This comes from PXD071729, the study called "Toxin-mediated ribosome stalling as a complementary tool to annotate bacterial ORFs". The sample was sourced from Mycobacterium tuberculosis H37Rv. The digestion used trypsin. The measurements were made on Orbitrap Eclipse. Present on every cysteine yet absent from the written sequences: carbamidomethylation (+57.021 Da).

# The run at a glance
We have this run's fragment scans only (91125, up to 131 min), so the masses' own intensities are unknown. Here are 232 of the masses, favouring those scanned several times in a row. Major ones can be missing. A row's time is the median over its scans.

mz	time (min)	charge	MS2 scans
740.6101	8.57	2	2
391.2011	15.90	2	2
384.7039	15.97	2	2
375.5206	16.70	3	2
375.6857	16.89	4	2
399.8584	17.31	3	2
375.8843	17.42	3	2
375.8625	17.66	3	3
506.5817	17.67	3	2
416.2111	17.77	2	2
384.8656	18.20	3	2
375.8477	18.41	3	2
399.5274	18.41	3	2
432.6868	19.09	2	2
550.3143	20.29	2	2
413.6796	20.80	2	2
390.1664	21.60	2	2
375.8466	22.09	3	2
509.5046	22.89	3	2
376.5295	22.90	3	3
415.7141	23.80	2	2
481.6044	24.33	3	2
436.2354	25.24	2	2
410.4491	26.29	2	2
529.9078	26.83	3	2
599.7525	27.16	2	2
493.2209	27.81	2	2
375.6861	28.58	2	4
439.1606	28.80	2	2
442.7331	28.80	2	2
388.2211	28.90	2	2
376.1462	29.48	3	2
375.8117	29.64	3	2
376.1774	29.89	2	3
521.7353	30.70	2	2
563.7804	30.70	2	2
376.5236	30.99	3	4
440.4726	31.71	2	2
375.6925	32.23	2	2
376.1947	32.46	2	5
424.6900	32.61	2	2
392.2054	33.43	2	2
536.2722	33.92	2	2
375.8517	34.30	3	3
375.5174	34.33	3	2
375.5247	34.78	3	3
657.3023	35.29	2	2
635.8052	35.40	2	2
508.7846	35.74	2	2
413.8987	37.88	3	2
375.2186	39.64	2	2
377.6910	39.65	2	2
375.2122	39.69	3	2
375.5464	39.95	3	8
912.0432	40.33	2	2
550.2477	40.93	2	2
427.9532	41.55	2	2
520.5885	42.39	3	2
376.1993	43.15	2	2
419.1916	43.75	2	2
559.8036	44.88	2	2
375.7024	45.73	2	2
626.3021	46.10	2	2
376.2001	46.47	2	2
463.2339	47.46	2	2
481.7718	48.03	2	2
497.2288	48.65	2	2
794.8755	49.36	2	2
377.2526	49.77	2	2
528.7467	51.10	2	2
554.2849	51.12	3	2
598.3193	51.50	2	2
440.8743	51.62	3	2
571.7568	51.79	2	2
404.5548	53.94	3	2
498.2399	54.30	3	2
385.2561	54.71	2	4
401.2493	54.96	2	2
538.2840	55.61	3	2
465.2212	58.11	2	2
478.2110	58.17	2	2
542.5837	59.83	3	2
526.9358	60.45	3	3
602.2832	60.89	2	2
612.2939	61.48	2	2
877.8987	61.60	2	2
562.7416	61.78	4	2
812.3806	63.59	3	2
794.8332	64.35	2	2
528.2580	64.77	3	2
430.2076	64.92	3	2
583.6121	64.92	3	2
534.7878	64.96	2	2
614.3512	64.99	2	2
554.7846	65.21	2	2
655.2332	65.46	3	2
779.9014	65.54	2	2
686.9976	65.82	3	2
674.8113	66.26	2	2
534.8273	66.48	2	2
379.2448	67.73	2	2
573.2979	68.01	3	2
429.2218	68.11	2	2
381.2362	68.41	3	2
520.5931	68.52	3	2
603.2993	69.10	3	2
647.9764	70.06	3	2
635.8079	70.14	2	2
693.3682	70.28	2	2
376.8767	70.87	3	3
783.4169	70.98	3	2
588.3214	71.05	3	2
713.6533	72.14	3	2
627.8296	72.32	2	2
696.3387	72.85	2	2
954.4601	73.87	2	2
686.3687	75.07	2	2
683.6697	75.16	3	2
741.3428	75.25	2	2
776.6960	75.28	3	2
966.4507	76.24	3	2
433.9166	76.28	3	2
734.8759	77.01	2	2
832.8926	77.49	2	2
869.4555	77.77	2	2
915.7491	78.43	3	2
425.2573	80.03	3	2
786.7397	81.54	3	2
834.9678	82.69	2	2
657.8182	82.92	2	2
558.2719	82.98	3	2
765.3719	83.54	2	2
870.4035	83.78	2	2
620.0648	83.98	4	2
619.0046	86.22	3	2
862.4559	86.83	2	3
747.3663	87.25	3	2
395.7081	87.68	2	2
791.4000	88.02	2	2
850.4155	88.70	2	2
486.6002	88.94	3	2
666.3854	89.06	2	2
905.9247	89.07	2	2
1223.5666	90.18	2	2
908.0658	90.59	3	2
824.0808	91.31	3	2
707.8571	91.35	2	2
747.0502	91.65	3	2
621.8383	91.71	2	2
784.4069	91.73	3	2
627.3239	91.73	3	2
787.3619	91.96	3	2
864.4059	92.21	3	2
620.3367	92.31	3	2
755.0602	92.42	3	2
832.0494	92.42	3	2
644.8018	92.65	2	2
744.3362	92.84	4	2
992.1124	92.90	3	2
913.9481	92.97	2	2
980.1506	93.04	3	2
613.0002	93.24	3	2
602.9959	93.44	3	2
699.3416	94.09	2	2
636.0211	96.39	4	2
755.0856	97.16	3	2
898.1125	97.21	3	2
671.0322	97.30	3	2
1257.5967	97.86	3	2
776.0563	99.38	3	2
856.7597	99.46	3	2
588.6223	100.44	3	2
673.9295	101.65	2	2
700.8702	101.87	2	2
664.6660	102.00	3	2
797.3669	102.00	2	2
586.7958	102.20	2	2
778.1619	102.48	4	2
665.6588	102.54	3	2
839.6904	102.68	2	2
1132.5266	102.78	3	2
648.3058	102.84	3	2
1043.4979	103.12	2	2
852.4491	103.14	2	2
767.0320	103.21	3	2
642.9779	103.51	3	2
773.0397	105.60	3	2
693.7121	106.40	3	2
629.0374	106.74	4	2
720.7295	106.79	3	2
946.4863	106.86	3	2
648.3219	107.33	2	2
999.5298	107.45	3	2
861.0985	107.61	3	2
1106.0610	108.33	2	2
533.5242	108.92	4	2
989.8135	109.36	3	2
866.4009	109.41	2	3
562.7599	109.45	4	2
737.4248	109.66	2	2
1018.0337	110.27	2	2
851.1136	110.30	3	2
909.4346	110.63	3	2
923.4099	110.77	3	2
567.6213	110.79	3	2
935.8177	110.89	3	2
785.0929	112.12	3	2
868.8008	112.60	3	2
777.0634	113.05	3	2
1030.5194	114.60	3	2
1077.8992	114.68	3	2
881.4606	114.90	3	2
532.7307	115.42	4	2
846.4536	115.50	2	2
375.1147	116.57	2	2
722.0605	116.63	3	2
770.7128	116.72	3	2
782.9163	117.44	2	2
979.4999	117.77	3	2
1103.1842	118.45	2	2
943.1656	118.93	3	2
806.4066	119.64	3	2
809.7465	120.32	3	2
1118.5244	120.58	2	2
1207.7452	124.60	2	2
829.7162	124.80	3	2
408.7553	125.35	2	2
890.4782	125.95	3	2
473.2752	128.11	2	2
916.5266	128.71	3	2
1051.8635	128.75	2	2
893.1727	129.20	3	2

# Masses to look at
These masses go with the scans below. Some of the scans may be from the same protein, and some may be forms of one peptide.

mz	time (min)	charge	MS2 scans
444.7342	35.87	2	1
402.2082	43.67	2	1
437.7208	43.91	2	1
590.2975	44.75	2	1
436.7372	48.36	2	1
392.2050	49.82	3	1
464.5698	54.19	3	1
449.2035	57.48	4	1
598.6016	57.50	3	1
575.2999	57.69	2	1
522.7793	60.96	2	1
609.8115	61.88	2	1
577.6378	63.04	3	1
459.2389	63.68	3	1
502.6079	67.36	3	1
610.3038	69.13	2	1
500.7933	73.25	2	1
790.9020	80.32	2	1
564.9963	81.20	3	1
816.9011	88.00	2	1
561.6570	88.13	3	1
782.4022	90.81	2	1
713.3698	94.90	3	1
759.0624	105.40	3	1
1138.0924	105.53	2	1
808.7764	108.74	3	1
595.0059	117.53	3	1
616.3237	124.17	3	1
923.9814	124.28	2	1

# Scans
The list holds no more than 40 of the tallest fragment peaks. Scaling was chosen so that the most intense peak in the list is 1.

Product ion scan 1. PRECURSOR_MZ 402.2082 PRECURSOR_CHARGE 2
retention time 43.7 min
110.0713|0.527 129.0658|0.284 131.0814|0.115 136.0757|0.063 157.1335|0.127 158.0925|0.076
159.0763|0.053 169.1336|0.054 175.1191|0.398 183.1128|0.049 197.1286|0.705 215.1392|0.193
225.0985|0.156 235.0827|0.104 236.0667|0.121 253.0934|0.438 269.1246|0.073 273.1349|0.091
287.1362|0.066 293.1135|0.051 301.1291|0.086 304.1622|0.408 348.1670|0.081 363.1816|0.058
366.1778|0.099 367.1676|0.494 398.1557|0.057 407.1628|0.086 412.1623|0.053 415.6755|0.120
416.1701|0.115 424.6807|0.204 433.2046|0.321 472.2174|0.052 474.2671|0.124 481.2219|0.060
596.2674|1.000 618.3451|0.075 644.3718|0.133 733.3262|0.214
Best candidate: EPTLMGR (0.45); or none of these (0.55)
From: Probable transcriptional regulatory protein (Possibly TetR-family) (Rv0144, P96821), if the peptide is right
Marked peaks: 175.1191 -> y1, 158.0925 -> y1-17, 363.1816 -> y3

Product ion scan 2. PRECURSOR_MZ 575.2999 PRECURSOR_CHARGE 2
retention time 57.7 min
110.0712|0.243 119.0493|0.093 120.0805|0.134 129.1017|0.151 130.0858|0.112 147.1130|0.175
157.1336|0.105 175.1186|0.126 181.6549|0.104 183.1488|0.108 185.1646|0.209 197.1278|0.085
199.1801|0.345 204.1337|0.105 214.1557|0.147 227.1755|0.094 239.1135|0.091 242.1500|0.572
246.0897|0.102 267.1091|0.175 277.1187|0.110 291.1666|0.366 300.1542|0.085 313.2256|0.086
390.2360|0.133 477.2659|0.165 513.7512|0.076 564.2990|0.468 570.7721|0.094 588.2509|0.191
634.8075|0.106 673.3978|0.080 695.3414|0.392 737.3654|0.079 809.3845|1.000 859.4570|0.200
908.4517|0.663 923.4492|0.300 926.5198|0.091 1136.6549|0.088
Best candidate: GAIVNMSSVSGK (0.99)
From: Uncharacterized oxidoreductase Rv1350 (fabG2, P9WGR9)
Marked peaks: 809.3845 -> y8, 908.4517 -> y9, 242.1500 -> b3, 564.2990 -> y6, 695.3414 -> y7, 291.1666 -> y3, 147.1130 -> y1, 477.2659 -> y5, 129.1017 -> y1-18, 214.1557 -> a3, 390.2360 -> y4, 130.0858 -> y1-17, 204.1337 -> y2, 246.0897 -> internal NM

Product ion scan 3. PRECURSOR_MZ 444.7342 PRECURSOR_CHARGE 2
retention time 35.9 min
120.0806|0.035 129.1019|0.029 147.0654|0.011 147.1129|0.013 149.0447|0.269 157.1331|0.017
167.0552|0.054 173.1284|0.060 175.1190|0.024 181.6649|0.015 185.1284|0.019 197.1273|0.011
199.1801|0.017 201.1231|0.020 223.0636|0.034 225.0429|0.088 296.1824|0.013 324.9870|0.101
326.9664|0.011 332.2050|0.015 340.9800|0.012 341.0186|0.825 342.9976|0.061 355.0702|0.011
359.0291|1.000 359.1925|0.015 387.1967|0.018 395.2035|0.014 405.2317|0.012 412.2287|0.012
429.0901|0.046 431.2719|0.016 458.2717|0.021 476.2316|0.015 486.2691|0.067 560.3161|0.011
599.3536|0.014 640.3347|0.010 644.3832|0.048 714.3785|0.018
Best candidate: LAEVPM(+15.99)GR (0.90)
From: Uncharacterized oxidoreductase Rv1350 (fabG2, P9WGR9)
Marked peaks: 175.1190 -> y1, 185.1284 -> b2, 157.1331 -> a2, 476.2316 -> y4, 412.2287 -> y4-64

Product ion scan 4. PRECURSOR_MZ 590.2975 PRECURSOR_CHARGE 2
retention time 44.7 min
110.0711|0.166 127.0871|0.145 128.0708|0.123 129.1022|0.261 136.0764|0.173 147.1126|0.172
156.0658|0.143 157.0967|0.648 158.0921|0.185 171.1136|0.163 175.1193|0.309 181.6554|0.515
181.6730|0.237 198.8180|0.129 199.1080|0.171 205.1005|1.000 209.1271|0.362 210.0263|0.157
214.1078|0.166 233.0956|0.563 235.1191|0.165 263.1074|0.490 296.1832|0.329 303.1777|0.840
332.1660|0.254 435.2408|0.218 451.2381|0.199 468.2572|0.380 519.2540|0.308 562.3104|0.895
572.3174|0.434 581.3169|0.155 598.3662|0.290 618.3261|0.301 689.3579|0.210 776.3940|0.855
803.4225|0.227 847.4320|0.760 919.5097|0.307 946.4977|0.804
Best candidate: TMVASAVTDQR with an M+1 precursor (0.99)
From: HNH nuclease domain-containing protein (Rv3074, I6XG38)
Marked peaks: 205.1005 -> a2, 776.3940 -> y7, 303.1777 -> y2, 946.4977 -> y9, 847.4320 -> y8, 233.0956 -> b2, 175.1193 -> y1, 519.2540 -> y4, 618.3261 -> y5, 332.1660 -> b3, 689.3579 -> y6, 158.0921 -> y1-17, 171.1136 -> internal VA

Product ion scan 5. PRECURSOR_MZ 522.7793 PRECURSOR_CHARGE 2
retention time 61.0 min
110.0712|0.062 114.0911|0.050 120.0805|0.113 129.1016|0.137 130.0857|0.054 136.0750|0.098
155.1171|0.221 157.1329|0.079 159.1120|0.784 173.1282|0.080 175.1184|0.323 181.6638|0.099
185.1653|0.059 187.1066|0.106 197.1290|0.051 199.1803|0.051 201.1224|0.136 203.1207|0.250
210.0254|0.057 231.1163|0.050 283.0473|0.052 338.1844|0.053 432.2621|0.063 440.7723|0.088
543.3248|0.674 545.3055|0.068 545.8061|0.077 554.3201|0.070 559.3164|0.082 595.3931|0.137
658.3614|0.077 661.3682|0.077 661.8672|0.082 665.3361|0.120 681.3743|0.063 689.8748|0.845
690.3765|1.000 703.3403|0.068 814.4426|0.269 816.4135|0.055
Best candidate: VMGVDPGLTR (0.90)
From: Crossover junction endodeoxyribonuclease RuvC (ruvC, P9WGV9)
Marked peaks: 543.3248 -> y5, 175.1184 -> y1, 814.4426 -> y8, 203.1207 -> a2, 231.1163 -> b2

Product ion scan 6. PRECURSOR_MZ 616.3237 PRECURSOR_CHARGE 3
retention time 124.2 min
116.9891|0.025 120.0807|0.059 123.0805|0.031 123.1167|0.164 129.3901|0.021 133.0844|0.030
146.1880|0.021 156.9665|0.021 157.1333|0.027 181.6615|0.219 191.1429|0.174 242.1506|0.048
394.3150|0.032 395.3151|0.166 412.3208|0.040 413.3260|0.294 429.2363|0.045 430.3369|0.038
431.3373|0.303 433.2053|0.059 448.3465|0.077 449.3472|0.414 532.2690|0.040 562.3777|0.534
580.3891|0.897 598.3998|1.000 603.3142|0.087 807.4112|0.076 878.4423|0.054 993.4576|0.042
Best candidate: DSLLQLAIDAGFAVEER (0.90)
From: Branched-chain-amino-acid aminotransferase (ilvE, P9WQ75)
Marked peaks: 603.3142 -> y5, 807.4112 -> y7, 120.0807 -> imm F, 433.2053 -> y3, 878.4423 -> y8, 429.2363 -> b4, 993.4576 -> y9, 532.2690 -> y4

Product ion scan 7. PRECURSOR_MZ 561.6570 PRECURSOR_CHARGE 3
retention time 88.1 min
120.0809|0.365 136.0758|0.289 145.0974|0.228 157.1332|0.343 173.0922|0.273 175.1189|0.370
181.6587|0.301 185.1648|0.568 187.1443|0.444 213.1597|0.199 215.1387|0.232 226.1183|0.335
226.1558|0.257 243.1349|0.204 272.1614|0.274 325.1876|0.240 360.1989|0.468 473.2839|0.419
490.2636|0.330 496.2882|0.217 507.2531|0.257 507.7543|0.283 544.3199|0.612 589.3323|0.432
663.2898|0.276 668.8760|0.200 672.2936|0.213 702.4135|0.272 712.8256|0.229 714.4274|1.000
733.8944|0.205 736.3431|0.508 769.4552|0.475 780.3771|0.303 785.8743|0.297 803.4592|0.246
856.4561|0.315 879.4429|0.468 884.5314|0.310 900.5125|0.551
Best candidate: TAVITGGAQGLGLAIGQR (0.99)
From: Uncharacterized oxidoreductase Rv1350 (fabG2, P9WGR9)
Marked peaks: 714.4274 -> y7, 544.3199 -> y5, 360.1989 -> y3, 473.2839 -> y4, 175.1189 -> y1, 856.4561 -> b10, 884.5314 -> y9, 272.1614 -> b3, 173.0922 -> b2, 145.0974 -> a2

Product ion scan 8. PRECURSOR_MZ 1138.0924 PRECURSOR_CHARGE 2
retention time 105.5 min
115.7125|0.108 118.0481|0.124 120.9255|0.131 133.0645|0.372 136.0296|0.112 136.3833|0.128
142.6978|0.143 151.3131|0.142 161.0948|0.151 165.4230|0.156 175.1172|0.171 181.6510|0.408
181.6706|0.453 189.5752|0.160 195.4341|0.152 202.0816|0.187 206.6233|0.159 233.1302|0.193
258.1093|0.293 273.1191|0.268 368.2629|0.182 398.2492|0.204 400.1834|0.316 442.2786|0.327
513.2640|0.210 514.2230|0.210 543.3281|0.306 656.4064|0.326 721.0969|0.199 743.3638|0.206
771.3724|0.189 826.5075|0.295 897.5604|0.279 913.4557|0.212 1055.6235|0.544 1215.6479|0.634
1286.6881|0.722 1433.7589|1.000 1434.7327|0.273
Best candidate: AAAGEITEVFACGTAAVITPVAR (0.99)
From: Branched-chain-amino-acid aminotransferase (ilvE, P9WQ75)
Marked peaks: 1433.7589 -> y14, 1286.6881 -> y13, 1215.6479 -> y12, 1055.6235 -> y11, 442.2786 -> y4, 656.4064 -> y6, 400.1834 -> b5, 543.3281 -> y5, 826.5075 -> y8, 258.1093 -> internal AGE, 897.5604 -> y9, 513.2640 -> b6, 743.3638 -> b8, 175.1172 -> y1

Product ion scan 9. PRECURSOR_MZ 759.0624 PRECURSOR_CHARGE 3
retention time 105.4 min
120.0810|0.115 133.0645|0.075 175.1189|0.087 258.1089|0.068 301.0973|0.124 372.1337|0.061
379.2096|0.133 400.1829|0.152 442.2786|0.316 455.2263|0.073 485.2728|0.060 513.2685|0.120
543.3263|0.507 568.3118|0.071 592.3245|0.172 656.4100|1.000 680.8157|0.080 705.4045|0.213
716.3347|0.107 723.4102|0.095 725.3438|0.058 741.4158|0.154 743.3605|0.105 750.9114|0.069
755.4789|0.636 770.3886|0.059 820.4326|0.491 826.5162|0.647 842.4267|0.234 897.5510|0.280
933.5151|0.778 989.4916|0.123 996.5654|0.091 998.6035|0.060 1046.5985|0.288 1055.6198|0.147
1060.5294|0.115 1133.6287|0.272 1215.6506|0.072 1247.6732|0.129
Same neutral mass as scan 8, at another charge and at about the same time. Shared peaks include scan 8's y1, y4, y5, y6, y8, y9, y11 and y12.
Best candidate: AAAGEITEVFACGTAAVITPVAR (0.99)
From: Branched-chain-amino-acid aminotransferase (ilvE, P9WQ75)
Marked peaks: 656.4100 -> y6, 826.5162 -> y8, 755.4789 -> y7, 543.3263 -> y5, 442.2786 -> y4, 897.5510 -> y9, 842.4267 -> b9, 400.1829 -> b5, 1055.6198 -> y11, 989.4916 -> b10, 513.2685 -> b6, 1060.5294 -> b11, 120.0810 -> imm F, 743.3605 -> b8, 175.1189 -> y1, 1215.6506 -> y12, 258.1089 -> internal AGE, 485.2728 -> a6, 998.6035 -> y10, 725.3438 -> b8-18
Likely co-fragmented peptide: LGTNSLLDINVFGR/2 at m/z 759.92, with 379.2096 -> y3, 592.3245 -> y5, 705.4045 -> y6, 820.4326 -> y7, 933.5151 -> y8, 1046.5985 -> y9, 1133.6287 -> y10, 1247.6732 -> y11

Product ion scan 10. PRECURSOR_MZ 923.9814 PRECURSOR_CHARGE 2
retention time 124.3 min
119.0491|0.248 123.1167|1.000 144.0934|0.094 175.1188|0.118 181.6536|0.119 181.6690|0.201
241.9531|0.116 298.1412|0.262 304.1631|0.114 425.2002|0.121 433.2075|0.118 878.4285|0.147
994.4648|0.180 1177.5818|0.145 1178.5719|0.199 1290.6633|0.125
Best candidate: DSLLQLAIDAGFAVEER (0.90)
From: Branched-chain-amino-acid aminotransferase (ilvE, P9WQ75)
Marked peaks: 298.1412 -> b3-18, 878.4285 -> y8, 1177.5818 -> y11, 1290.6633 -> y12, 175.1188 -> y1, 433.2075 -> y3, 304.1631 -> y2

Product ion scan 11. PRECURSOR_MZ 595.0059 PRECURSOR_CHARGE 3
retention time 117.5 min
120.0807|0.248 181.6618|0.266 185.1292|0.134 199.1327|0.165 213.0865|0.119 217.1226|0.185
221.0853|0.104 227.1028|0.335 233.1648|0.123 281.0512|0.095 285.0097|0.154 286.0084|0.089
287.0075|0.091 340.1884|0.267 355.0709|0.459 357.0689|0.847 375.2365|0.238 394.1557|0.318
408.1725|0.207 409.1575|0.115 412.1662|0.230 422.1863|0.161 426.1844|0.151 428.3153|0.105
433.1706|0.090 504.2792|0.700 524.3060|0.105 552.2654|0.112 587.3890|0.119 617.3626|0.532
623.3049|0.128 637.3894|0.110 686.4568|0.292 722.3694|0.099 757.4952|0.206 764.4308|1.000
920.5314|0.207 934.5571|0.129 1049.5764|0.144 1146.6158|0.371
Best candidate: LAIPELPDAVFIESLR (0.99)
From: Branched-chain-amino-acid aminotransferase (ilvE, P9WQ75)
Marked peaks: 764.4308 -> y6, 504.2792 -> y4, 617.3626 -> y5, 1146.6158 -> y10, 340.1884 -> internal IPE, 120.0807 -> imm F, 375.2365 -> y3, 1049.5764 -> y9, 185.1292 -> b2, 623.3049 -> internal PELPDA, 552.2654 -> internal PELPD, 637.3894 -> b6, 524.3060 -> b5

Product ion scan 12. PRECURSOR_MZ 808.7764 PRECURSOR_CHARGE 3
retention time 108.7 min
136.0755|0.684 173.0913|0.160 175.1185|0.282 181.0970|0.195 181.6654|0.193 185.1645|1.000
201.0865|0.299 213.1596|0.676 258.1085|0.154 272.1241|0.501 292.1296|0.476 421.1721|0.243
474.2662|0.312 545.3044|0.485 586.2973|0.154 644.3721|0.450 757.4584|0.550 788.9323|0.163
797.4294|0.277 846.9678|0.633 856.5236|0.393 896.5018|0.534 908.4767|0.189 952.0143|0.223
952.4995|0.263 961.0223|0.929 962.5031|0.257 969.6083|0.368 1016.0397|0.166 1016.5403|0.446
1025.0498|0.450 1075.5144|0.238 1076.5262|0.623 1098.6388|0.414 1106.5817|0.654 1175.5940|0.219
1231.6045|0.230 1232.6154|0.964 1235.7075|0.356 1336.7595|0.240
Best candidate: VLYQEVVEQTHELVIVAGIER (0.99)
From: Probable transcriptional regulatory protein (Possibly TetR-family) (Rv0144, P96821)
Marked peaks: 185.1645 -> a2, 961.0223 -> y17^2, 136.0755 -> imm Y, 213.1596 -> b2, 1106.5817 -> y19^2, 846.9678 -> y15^2, 757.4584 -> y7, 896.5018 -> y16^2, 545.3044 -> y5, 292.1296 -> internal YQ, 644.3721 -> y6, 1025.0498 -> y18^2, 1016.5403 -> y18-17^2, 856.5236 -> y8, 969.6083 -> y9, 1235.7075 -> y11, 474.2662 -> y4, 175.1185 -> y1, 797.4294 -> y14^2, 421.1721 -> internal YQE, 1336.7595 -> y12, 952.0143 -> y17-18^2, 1016.0397 -> y18-18^2, 258.1085 -> internal QE
Likely co-fragmented peptide: AEAIGVNFIDTYFR/2 at m/z 808.41, with 201.0865 -> b2, 272.1241 -> b3, 586.2973 -> y4, 1075.5144 -> y8, 1231.6045 -> y10

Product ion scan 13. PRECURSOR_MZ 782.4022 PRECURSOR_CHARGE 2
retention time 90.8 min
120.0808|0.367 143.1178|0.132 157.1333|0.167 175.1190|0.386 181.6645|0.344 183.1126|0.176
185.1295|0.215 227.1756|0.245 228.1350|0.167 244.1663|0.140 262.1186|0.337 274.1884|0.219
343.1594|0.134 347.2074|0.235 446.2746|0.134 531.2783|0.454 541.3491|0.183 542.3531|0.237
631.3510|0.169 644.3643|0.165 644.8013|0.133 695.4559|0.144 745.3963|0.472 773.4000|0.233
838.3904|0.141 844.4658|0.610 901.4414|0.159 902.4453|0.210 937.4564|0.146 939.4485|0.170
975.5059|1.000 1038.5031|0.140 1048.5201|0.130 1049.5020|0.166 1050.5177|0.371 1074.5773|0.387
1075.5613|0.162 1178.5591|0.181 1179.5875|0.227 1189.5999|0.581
Best candidate: FGGLDVMVNNAGITR (0.99)
From: Uncharacterized oxidoreductase Rv1350 (fabG2, P9WGR9)
Marked peaks: 975.5059 -> y9, 844.4658 -> y8, 1189.5999 -> y11, 745.3963 -> y7, 1074.5773 -> y10, 175.1190 -> y1, 120.0808 -> imm F, 262.1186 -> b3, 773.4000 -> parent-18^2, 631.3510 -> y6, 228.1350 -> internal GGL, 343.1594 -> internal GGLD, 446.2746 -> y4

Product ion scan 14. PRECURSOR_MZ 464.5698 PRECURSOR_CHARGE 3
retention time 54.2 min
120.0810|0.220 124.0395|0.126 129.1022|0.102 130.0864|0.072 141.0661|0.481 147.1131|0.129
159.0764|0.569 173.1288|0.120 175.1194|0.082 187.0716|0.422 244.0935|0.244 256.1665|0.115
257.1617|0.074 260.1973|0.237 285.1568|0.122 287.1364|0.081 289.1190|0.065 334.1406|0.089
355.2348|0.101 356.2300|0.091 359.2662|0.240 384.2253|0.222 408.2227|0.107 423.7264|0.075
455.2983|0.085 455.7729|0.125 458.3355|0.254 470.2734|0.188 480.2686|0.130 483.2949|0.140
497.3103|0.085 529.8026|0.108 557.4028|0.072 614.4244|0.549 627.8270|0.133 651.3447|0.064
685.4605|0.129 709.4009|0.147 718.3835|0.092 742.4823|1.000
Best candidate: M(+15.99)GEVLTGELDRR (0.90)
From: ESX-1 secretion system protein EccCa1 (eccCa1, P9WNB3)
Marked peaks: 141.0661 -> b2-64, 480.2686 -> y8^2, 529.8026 -> y9^2, 175.1194 -> y1, 423.7264 -> y7^2
Likely co-fragmented peptide: GEGAGVVVLK/2 at m/z 464.78, with 147.1131 -> y1, 187.0716 -> b2, 244.0935 -> b3, 260.1973 -> y2, 359.2662 -> y3, 458.3355 -> y4, 557.4028 -> y5, 614.4244 -> y6, 685.4605 -> y7, 742.4823 -> y8

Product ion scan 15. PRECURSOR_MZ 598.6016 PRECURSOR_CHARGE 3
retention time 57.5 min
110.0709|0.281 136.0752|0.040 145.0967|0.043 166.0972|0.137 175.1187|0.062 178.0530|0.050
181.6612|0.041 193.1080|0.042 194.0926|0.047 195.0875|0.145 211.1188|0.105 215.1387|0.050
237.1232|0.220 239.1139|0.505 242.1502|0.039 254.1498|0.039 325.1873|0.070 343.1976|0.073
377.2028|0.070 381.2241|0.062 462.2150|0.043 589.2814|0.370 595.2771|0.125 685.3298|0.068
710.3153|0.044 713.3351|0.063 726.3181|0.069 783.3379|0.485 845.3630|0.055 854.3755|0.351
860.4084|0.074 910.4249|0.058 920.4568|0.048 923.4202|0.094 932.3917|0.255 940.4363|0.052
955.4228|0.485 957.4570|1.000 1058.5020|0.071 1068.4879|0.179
Best candidate: YHTDHMVSIDYAEGR (0.90)
From: Branched-chain-amino-acid aminotransferase (ilvE, P9WQ75)
Marked peaks: 110.0709 -> imm H, 595.2771 -> y5, 175.1187 -> y1, 910.4249 -> y8, 710.3153 -> y6, 136.0752 -> imm Y

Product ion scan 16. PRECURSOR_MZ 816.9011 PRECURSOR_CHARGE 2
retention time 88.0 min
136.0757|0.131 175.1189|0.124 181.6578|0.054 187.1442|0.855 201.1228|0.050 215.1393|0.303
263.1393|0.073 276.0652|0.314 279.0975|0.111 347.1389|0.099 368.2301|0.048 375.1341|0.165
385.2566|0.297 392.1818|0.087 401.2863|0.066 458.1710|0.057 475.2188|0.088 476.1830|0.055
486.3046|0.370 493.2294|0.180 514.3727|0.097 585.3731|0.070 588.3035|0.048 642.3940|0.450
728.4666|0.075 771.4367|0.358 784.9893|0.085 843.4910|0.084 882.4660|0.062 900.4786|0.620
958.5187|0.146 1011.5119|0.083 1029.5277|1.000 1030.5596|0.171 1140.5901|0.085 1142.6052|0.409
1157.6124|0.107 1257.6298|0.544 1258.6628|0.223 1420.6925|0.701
Best candidate: CDVTQADDVDILIR (0.99)
From: Uncharacterized oxidoreductase Rv1350 (fabG2, P9WGR9)
Marked peaks: 276.0652 -> b2, 1258.6628 -> y11, 375.1341 -> b3, 958.5187 -> y8, 175.1189 -> y1, 1157.6124 -> y10, 347.1389 -> a3, 514.3727 -> y4, 1140.5901 -> y10-17, 843.4910 -> y7, 728.4666 -> y6, 401.2863 -> y3, 458.1710 -> b4-18, 476.1830 -> b4

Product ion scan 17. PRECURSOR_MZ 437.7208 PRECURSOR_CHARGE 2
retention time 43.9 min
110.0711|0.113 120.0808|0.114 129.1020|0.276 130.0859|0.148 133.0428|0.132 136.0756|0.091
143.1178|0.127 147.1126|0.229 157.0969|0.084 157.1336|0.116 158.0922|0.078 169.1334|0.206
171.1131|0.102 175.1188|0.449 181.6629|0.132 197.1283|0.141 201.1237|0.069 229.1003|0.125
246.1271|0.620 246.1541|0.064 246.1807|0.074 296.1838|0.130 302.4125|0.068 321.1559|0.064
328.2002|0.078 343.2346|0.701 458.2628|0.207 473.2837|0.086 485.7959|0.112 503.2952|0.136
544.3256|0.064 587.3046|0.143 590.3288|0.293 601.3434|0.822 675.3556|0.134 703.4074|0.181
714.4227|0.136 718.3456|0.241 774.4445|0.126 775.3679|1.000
Best candidate: VGMEDPVK (0.99)
From: ESX-1 secretion system protein EccCa1 (eccCa1, P9WNB3)
Marked peaks: 775.3679 -> y7, 343.2346 -> y3, 129.1020 -> a2, 718.3456 -> y6, 147.1126 -> y1, 458.2628 -> y4, 130.0859 -> y1-17, 587.3046 -> y5, 157.0969 -> b2, 246.1807 -> y2
Likely co-fragmented peptide: VALSSAAVR/2 at m/z 437.26, with 171.1131 -> b2, 175.1188 -> y1, 503.2952 -> y5, 590.3288 -> y6, 703.4074 -> y7, 774.4445 -> y8

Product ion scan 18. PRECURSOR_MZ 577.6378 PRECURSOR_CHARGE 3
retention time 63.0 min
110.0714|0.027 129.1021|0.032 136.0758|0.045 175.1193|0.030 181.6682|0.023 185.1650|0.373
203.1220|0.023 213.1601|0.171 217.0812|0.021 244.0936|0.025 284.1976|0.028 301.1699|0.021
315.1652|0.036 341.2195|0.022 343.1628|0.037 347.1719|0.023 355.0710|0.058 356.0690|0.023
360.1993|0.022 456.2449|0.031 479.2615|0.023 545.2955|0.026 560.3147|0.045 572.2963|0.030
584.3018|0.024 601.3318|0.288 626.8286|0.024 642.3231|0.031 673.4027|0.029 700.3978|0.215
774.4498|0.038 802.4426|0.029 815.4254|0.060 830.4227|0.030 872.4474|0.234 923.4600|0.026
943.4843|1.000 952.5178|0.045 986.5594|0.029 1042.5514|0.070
Best candidate: ADLTRPAINHYFANK (0.90)
From: Probable transcriptional regulatory protein (Possibly TetR-family) (Rv0144, P96821)
Marked peaks: 136.0758 -> imm Y, 952.5178 -> b9, 315.1652 -> y3-17, 129.1021 -> y1-18, 642.3231 -> y5, 830.4227 -> y14^2, 110.0714 -> imm H, 545.2955 -> b10^2, 626.8286 -> b11^2, 479.2615 -> y4
Likely co-fragmented peptide: IVAGDVPESLR/2 at m/z 578.32, with 175.1193 -> y1, 213.1601 -> b2, 284.1976 -> b3, 341.2195 -> b4, 456.2449 -> b5, 601.3318 -> y5, 700.3978 -> y6, 815.4254 -> y7, 872.4474 -> y8, 943.4843 -> y9, 1042.5514 -> y10

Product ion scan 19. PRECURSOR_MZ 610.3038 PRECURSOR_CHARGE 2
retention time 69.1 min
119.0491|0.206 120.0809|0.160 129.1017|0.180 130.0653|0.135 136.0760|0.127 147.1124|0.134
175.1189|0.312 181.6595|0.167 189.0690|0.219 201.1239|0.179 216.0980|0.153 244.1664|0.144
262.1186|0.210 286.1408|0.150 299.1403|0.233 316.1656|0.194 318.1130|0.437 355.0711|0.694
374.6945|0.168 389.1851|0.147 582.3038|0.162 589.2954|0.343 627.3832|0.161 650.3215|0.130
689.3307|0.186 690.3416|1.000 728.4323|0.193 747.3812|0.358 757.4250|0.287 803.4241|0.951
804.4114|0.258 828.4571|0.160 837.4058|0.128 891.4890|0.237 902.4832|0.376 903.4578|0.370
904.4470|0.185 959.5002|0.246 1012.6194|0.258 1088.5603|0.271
Best candidate: MGEVLTGELDR (0.99)
From: ESX-1 secretion system protein EccCa1 (eccCa1, P9WNB3)
Marked peaks: 690.3416 -> y6, 803.4241 -> y7, 318.1130 -> b3, 902.4832 -> y8, 589.2954 -> y5, 175.1189 -> y1, 1088.5603 -> y10, 189.0690 -> b2, 286.1408 -> y5-18^2

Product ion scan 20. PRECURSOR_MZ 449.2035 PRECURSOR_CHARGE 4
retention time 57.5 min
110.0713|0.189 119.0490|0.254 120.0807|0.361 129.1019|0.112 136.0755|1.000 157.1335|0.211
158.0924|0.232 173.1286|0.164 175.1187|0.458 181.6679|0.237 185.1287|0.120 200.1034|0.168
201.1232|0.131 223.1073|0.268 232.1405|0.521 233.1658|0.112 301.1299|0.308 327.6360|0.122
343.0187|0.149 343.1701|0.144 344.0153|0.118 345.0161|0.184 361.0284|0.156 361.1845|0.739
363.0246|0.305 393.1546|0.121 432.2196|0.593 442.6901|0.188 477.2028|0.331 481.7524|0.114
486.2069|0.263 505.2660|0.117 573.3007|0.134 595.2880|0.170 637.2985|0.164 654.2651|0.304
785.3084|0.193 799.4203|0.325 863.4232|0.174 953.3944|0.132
Best candidate: YHTDHMVSIDYAEGR (0.99)
From: Branched-chain-amino-acid aminotransferase (ilvE, P9WQ75)
Marked peaks: 136.0755 -> imm Y, 361.1845 -> y3, 432.2196 -> y4, 232.1405 -> y2, 175.1187 -> y1, 477.2028 -> b8-18^2, 301.1299 -> b2, 654.2651 -> b5, 486.2069 -> b8^2, 158.0924 -> y1-17, 785.3084 -> b6, 110.0713 -> imm H, 442.6901 -> b7^2, 595.2880 -> y5, 173.1286 -> internal SI-28, 343.1701 -> y3-18, 953.3944 -> b8-18, 201.1232 -> internal SI, 327.6360 -> b5^2, 393.1546 -> b6^2

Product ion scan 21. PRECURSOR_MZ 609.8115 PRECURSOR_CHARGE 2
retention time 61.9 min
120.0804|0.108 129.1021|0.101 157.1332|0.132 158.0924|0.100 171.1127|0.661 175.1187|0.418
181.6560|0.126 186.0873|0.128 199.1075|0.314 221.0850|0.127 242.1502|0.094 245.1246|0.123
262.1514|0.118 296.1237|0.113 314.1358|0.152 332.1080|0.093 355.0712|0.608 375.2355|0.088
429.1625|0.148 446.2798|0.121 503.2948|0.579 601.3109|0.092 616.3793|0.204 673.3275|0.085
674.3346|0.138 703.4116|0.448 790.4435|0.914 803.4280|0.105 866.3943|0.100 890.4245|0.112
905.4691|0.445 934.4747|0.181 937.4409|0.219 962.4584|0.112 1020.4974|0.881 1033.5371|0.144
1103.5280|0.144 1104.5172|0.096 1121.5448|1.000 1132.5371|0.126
Best candidate: GQVMADTLVER (0.90)
From: HNH nuclease domain-containing protein (Rv3074, I6XG38)
Marked peaks: 175.1187 -> y1, 934.4747 -> y8, 1033.5371 -> y9, 186.0873 -> b2, 803.4280 -> y7, 158.0924 -> a2

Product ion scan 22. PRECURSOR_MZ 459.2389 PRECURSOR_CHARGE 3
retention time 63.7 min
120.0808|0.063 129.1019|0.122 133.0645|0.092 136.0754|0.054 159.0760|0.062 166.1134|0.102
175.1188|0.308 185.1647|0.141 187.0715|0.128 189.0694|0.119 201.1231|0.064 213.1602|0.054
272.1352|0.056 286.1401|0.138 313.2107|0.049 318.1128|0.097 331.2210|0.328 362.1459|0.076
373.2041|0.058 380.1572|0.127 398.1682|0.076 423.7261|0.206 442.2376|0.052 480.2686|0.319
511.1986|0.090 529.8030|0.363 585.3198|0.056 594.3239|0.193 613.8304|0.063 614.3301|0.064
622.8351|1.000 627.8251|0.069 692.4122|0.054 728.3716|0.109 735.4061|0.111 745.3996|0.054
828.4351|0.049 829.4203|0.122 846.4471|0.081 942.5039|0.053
Relative to scan 14, the neutral mass is about 15.99 Da lighter. Shared peaks include scan 14's y1, y7^2, y8^2 and y9^2.
Best candidate: MGEVLTGELDRR (0.99)
From: ESX-1 secretion system protein EccCa1 (eccCa1, P9WNB3)
Marked peaks: 622.8351 -> y11^2, 529.8030 -> y9^2, 331.2210 -> y2, 480.2686 -> y8^2, 175.1188 -> y1, 423.7261 -> y7^2, 594.3239 -> y10^2, 185.1647 -> internal VL-28, 286.1401 -> internal GEV, 187.0715 -> internal GE, 829.4203 -> y7-17, 189.0694 -> b2, 728.3716 -> y6-17, 166.1134 -> y2^2, 318.1128 -> b3, 846.4471 -> y7, 614.3301 -> y11-18^2 isotope, 613.8304 -> y11-18^2, 159.0760 -> internal TG, 373.2041 -> y6^2, 272.1352 -> internal DR, 585.3198 -> y10-18^2, 745.3996 -> y6, 213.1602 -> internal VL, 942.5039 -> y8-17, 313.2107 -> y2-18, 828.4351 -> y7-18

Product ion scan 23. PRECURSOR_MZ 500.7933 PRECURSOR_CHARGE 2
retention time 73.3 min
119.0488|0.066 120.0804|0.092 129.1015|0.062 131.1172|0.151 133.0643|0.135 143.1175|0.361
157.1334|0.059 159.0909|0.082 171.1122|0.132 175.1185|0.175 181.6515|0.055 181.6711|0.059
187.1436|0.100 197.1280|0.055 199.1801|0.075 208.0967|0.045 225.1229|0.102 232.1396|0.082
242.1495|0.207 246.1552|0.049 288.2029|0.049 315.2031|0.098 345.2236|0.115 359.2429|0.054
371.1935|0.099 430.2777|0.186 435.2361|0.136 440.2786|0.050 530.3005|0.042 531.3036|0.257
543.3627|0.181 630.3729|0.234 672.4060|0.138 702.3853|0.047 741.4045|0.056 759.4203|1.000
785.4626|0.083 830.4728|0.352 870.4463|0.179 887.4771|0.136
Best candidate: GLASEIALAR (0.99)
From: HNH nuclease domain-containing protein (Rv3074, I6XG38)
Marked peaks: 143.1175 -> a2, 830.4728 -> y8, 242.1495 -> b3, 430.2777 -> y4, 543.3627 -> y5, 175.1185 -> y1, 672.4060 -> y6, 171.1122 -> b2, 359.2429 -> y3, 246.1552 -> y2
Likely co-fragmented peptide: LQEVWLGR/2 at m/z 500.78, with 232.1396 -> y2, 345.2236 -> y3, 371.1935 -> b3, 531.3036 -> y4, 630.3729 -> y5, 887.4771 -> y7

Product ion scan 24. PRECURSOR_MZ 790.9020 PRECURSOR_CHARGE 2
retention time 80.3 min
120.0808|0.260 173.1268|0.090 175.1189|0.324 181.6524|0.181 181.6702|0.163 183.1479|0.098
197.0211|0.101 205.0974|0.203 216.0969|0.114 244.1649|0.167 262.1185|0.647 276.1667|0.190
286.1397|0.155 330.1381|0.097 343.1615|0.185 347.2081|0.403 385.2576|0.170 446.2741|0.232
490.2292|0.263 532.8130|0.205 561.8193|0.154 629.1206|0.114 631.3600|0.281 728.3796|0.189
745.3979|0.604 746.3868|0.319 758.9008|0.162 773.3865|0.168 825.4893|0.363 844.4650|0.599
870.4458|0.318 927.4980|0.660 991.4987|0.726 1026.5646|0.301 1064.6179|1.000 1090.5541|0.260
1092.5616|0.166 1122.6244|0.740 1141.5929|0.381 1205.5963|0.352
Best candidate: FGGLDVM(+15.99)VNNAGITR with an M+1 precursor (0.99)
From: Uncharacterized oxidoreductase Rv1350 (fabG2, P9WGR9)
Marked peaks: 991.4987 -> y9, 927.4980 -> y9-64, 262.1185 -> b3, 745.3979 -> y7, 844.4650 -> y8, 1141.5929 -> y11-64, 1205.5963 -> y11, 175.1189 -> y1, 1026.5646 -> y10-64, 490.2292 -> b5, 120.0808 -> imm F, 446.2741 -> y4, 205.0974 -> b2, 276.1667 -> y2, 343.1615 -> internal GGLD, 286.1397 -> internal GLD

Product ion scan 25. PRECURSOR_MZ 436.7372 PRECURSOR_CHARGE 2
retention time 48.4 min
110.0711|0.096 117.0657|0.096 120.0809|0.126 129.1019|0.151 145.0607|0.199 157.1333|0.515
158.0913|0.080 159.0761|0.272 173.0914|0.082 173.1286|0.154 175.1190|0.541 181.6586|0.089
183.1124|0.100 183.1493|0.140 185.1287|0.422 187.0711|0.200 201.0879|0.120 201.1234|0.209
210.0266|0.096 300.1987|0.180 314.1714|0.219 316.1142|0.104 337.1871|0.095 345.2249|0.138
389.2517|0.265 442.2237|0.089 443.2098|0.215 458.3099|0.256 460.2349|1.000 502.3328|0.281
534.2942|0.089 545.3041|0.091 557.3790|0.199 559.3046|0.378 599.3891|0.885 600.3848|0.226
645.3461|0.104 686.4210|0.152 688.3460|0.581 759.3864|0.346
Relative to scan 3, this peptide measures about 15.99 Da lighter. The peaks in common include that scan's b2 and y1. Moved by the same mass: that scan's y4 to 460.2349.
Best candidate: LAEVPMGR (0.99)
From: Uncharacterized oxidoreductase Rv1350 (fabG2, P9WGR9)
Marked peaks: 460.2349 -> y4, 688.3460 -> y6, 175.1190 -> y1, 157.1333 -> a2, 185.1287 -> b2, 559.3046 -> y5, 759.3864 -> y7, 314.1714 -> b3, 443.2098 -> y4-17, 201.0879 -> internal AE, 442.2237 -> y4-18, 173.0914 -> internal AE-28, 158.0913 -> y1-17

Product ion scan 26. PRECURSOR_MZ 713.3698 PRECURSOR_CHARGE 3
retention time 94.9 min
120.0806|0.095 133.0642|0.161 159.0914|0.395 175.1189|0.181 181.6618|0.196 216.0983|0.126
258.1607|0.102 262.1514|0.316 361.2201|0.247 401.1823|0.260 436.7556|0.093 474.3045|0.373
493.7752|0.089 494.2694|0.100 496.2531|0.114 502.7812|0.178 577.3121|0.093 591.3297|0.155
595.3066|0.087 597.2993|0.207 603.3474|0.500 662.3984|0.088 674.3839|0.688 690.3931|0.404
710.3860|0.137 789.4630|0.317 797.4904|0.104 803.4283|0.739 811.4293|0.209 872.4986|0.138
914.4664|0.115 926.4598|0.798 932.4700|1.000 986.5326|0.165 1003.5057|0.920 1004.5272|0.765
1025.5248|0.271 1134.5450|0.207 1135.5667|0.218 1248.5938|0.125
Best candidate: LPHTAAVVTNMAEEAELVSR (0.99)
From: ESX-1 secretion system protein EccCa1 (eccCa1, P9WNB3)
Marked peaks: 932.4700 -> y8, 1003.5057 -> y9, 803.4283 -> y7, 674.3839 -> y6, 603.3474 -> y5, 690.3931 -> b7, 474.3045 -> y4, 789.4630 -> b8, 262.1514 -> y2, 361.2201 -> y3, 1134.5450 -> y10, 175.1189 -> y1, 502.7812 -> b10^2, 591.3297 -> b6, 872.4986 -> b9-18, 216.0983 -> internal TN, 1248.5938 -> y11, 914.4664 -> y8-18, 494.2694 -> b10-17^2, 436.7556 -> b9-18^2, 577.3121 -> internal PHTAAV, 493.7752 -> b10-18^2, 662.3984 -> a7, 595.3066 -> b12-17^2
Likely co-fragmented peptide: VDWVDTITGTYR/2 at m/z 713.35, with 401.1823 -> b3, 496.2531 -> y4, 597.2993 -> y5, 710.3860 -> y6, 811.4293 -> y7, 926.4598 -> y8, 1025.5248 -> y9

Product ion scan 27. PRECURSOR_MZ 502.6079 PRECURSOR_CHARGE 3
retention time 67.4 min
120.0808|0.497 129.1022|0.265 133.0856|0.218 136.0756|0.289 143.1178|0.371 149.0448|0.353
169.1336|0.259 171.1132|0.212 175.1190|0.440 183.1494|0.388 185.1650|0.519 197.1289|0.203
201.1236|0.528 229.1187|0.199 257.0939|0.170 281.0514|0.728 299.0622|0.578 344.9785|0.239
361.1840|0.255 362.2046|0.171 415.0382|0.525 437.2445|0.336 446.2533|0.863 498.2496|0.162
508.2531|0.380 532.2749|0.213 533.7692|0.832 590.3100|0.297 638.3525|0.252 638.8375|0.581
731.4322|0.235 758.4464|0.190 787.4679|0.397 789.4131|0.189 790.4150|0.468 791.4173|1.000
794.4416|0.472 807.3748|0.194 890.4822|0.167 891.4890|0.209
Best candidate: AVIGTPEAQYITNK with an M+1 precursor (0.60); or none of these (0.40)
From: ESX-1 secretion system protein EccCa1 (eccCa1, P9WNB3), if the peptide is right
Marked peaks: 143.1178 -> a2, 136.0756 -> imm Y, 129.1022 -> y1-18, 638.3525 -> y5, 532.2749 -> y9^2, 171.1132 -> b2, 362.2046 -> y3

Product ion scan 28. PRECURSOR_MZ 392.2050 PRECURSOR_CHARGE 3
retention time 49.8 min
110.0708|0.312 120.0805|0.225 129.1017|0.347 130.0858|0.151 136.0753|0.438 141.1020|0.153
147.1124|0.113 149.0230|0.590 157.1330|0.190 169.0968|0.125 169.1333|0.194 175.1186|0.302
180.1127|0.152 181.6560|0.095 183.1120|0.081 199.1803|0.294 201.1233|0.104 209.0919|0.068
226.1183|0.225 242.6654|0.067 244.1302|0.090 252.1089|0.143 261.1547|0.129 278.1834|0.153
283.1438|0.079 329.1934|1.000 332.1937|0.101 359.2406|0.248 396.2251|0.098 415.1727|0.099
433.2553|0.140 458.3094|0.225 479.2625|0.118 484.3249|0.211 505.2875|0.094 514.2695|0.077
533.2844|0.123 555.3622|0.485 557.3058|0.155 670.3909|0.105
Best candidate: PAINHYFANK (0.99)
From: Probable transcriptional regulatory protein (Possibly TetR-family) (Rv0144, P96821)
Marked peaks: 136.0753 -> imm Y, 129.1017 -> y1-18, 110.0708 -> imm H, 120.0805 -> imm F, 141.1020 -> a2, 130.0858 -> y1-17, 261.1547 -> y2, 169.0968 -> b2, 533.2844 -> b5, 479.2625 -> y4, 147.1124 -> y1, 332.1937 -> y3, 415.1727 -> internal NHY, 396.2251 -> b4, 505.2875 -> a5, 244.1302 -> y2-17

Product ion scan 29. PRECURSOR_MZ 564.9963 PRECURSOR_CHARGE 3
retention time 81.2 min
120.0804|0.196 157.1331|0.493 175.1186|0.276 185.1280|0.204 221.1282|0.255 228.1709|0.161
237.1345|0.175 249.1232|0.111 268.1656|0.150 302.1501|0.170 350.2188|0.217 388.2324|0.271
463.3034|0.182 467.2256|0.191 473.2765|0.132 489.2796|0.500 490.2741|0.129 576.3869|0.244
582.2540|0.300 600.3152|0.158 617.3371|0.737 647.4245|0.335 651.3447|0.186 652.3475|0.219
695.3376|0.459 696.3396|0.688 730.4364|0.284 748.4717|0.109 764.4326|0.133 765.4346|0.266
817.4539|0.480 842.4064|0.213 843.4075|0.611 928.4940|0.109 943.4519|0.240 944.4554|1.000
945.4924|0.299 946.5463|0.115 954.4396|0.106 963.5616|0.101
Best candidate: VHLLLATQSLQTGGVR (0.99)
From: ESX-1 secretion system protein EccCa1 (eccCa1, P9WNB3)
Marked peaks: 617.3371 -> y6, 489.2796 -> y5, 817.4539 -> y8, 647.4245 -> b6, 175.1186 -> y1, 388.2324 -> y4, 576.3869 -> b5, 350.2188 -> b3, 463.3034 -> b4, 237.1345 -> b2, 600.3152 -> y6-17, 473.2765 -> b9-18^2, 748.4717 -> b7, 963.5616 -> b9
Likely co-fragmented peptide: ALTFIDYER/2 at m/z 564.29, with 185.1280 -> b2, 467.2256 -> y3, 582.2540 -> y4, 695.3376 -> y5, 842.4064 -> y6, 943.4519 -> y7

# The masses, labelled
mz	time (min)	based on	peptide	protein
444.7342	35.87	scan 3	LAEVPM(+15.99)GR	fabG2
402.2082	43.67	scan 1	EPTLMGR (only a guess)	Probable transcriptional regulatory protein (Possibly TetR-family) (P96821), if the peptide is right
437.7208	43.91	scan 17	VGMEDPVK	eccCa1
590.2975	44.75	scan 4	TMVASAVTDQR with an M+1 precursor	HNH nuclease domain-containing protein (I6XG38)
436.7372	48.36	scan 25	LAEVPMGR	fabG2
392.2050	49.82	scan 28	PAINHYFANK	Probable transcriptional regulatory protein (Possibly TetR-family) (P96821)
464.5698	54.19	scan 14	M(+15.99)GEVLTGELDRR	eccCa1
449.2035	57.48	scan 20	YHTDHMVSIDYAEGR	ilvE
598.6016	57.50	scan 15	YHTDHMVSIDYAEGR	ilvE
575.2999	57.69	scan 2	GAIVNMSSVSGK	fabG2
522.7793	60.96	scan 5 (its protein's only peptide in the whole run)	VMGVDPGLTR	ruvC (rests on one peptide)
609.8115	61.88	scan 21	GQVMADTLVER	HNH nuclease domain-containing protein (I6XG38)
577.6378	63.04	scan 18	ADLTRPAINHYFANK	Probable transcriptional regulatory protein (Possibly TetR-family) (P96821)
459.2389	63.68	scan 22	MGEVLTGELDRR	eccCa1
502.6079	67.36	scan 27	AVIGTPEAQYITNK with an M+1 precursor (uncertain)	eccCa1, if the peptide is right
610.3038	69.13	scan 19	MGEVLTGELDR	eccCa1
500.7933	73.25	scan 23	GLASEIALAR	HNH nuclease domain-containing protein (I6XG38)
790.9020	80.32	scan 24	FGGLDVM(+15.99)VNNAGITR with an M+1 precursor	fabG2
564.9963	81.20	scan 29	VHLLLATQSLQTGGVR	eccCa1
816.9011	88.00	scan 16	CDVTQADDVDILIR	fabG2
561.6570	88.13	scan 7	TAVITGGAQGLGLAIGQR	fabG2
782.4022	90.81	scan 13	FGGLDVMVNNAGITR	fabG2
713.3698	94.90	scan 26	LPHTAAVVTNMAEEAELVSR	eccCa1
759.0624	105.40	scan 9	AAAGEITEVFACGTAAVITPVAR	ilvE
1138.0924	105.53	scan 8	AAAGEITEVFACGTAAVITPVAR	ilvE
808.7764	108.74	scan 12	VLYQEVVEQTHELVIVAGIER	Probable transcriptional regulatory protein (Possibly TetR-family) (P96821)
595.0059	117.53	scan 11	LAIPELPDAVFIESLR	ilvE
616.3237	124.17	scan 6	DSLLQLAIDAGFAVEER	ilvE
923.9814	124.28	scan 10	DSLLQLAIDAGFAVEER	ilvE

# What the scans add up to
- Scans 2, 3, 7, 13, 16, 24 and 25: 5 peptides of Uncharacterized oxidoreductase Rv1350 (fabG2, P9WGR9). These scans cover residues 9-26, 62-75, 81-95, 135-146 and 205-212 of its 247 residues.
- Scans 4, 21 and 23: 3 peptides of HNH nuclease domain-containing protein (Rv3074, I6XG38). These scans cover residues 63-72, 218-228 and 274-284 of its 424 residues.
- Scans 6, 8, 9, 10, 11, 15 and 20: 4 peptides of Branched-chain-amino-acid aminotransferase (ilvE, P9WQ75). These scans cover residues 34-48, 109-124, 274-290 and 301-323 of its 368 residues.
- Scans 12, 18 and 28: 3 peptides of Probable transcriptional regulatory protein (Possibly TetR-family) (Rv0144, P96821). These scans cover residues 118-132 and 134-154 of its 280 residues. Scan 1 may belong here too.
- Scans 14, 17, 19, 22, 26 and 29: 5 peptides of ESX-1 secretion system protein EccCa1 (eccCa1, P9WNB3). These scans cover residues 524-555, 627-642 and 688-695 of its 747 residues. Scan 27 may belong here too.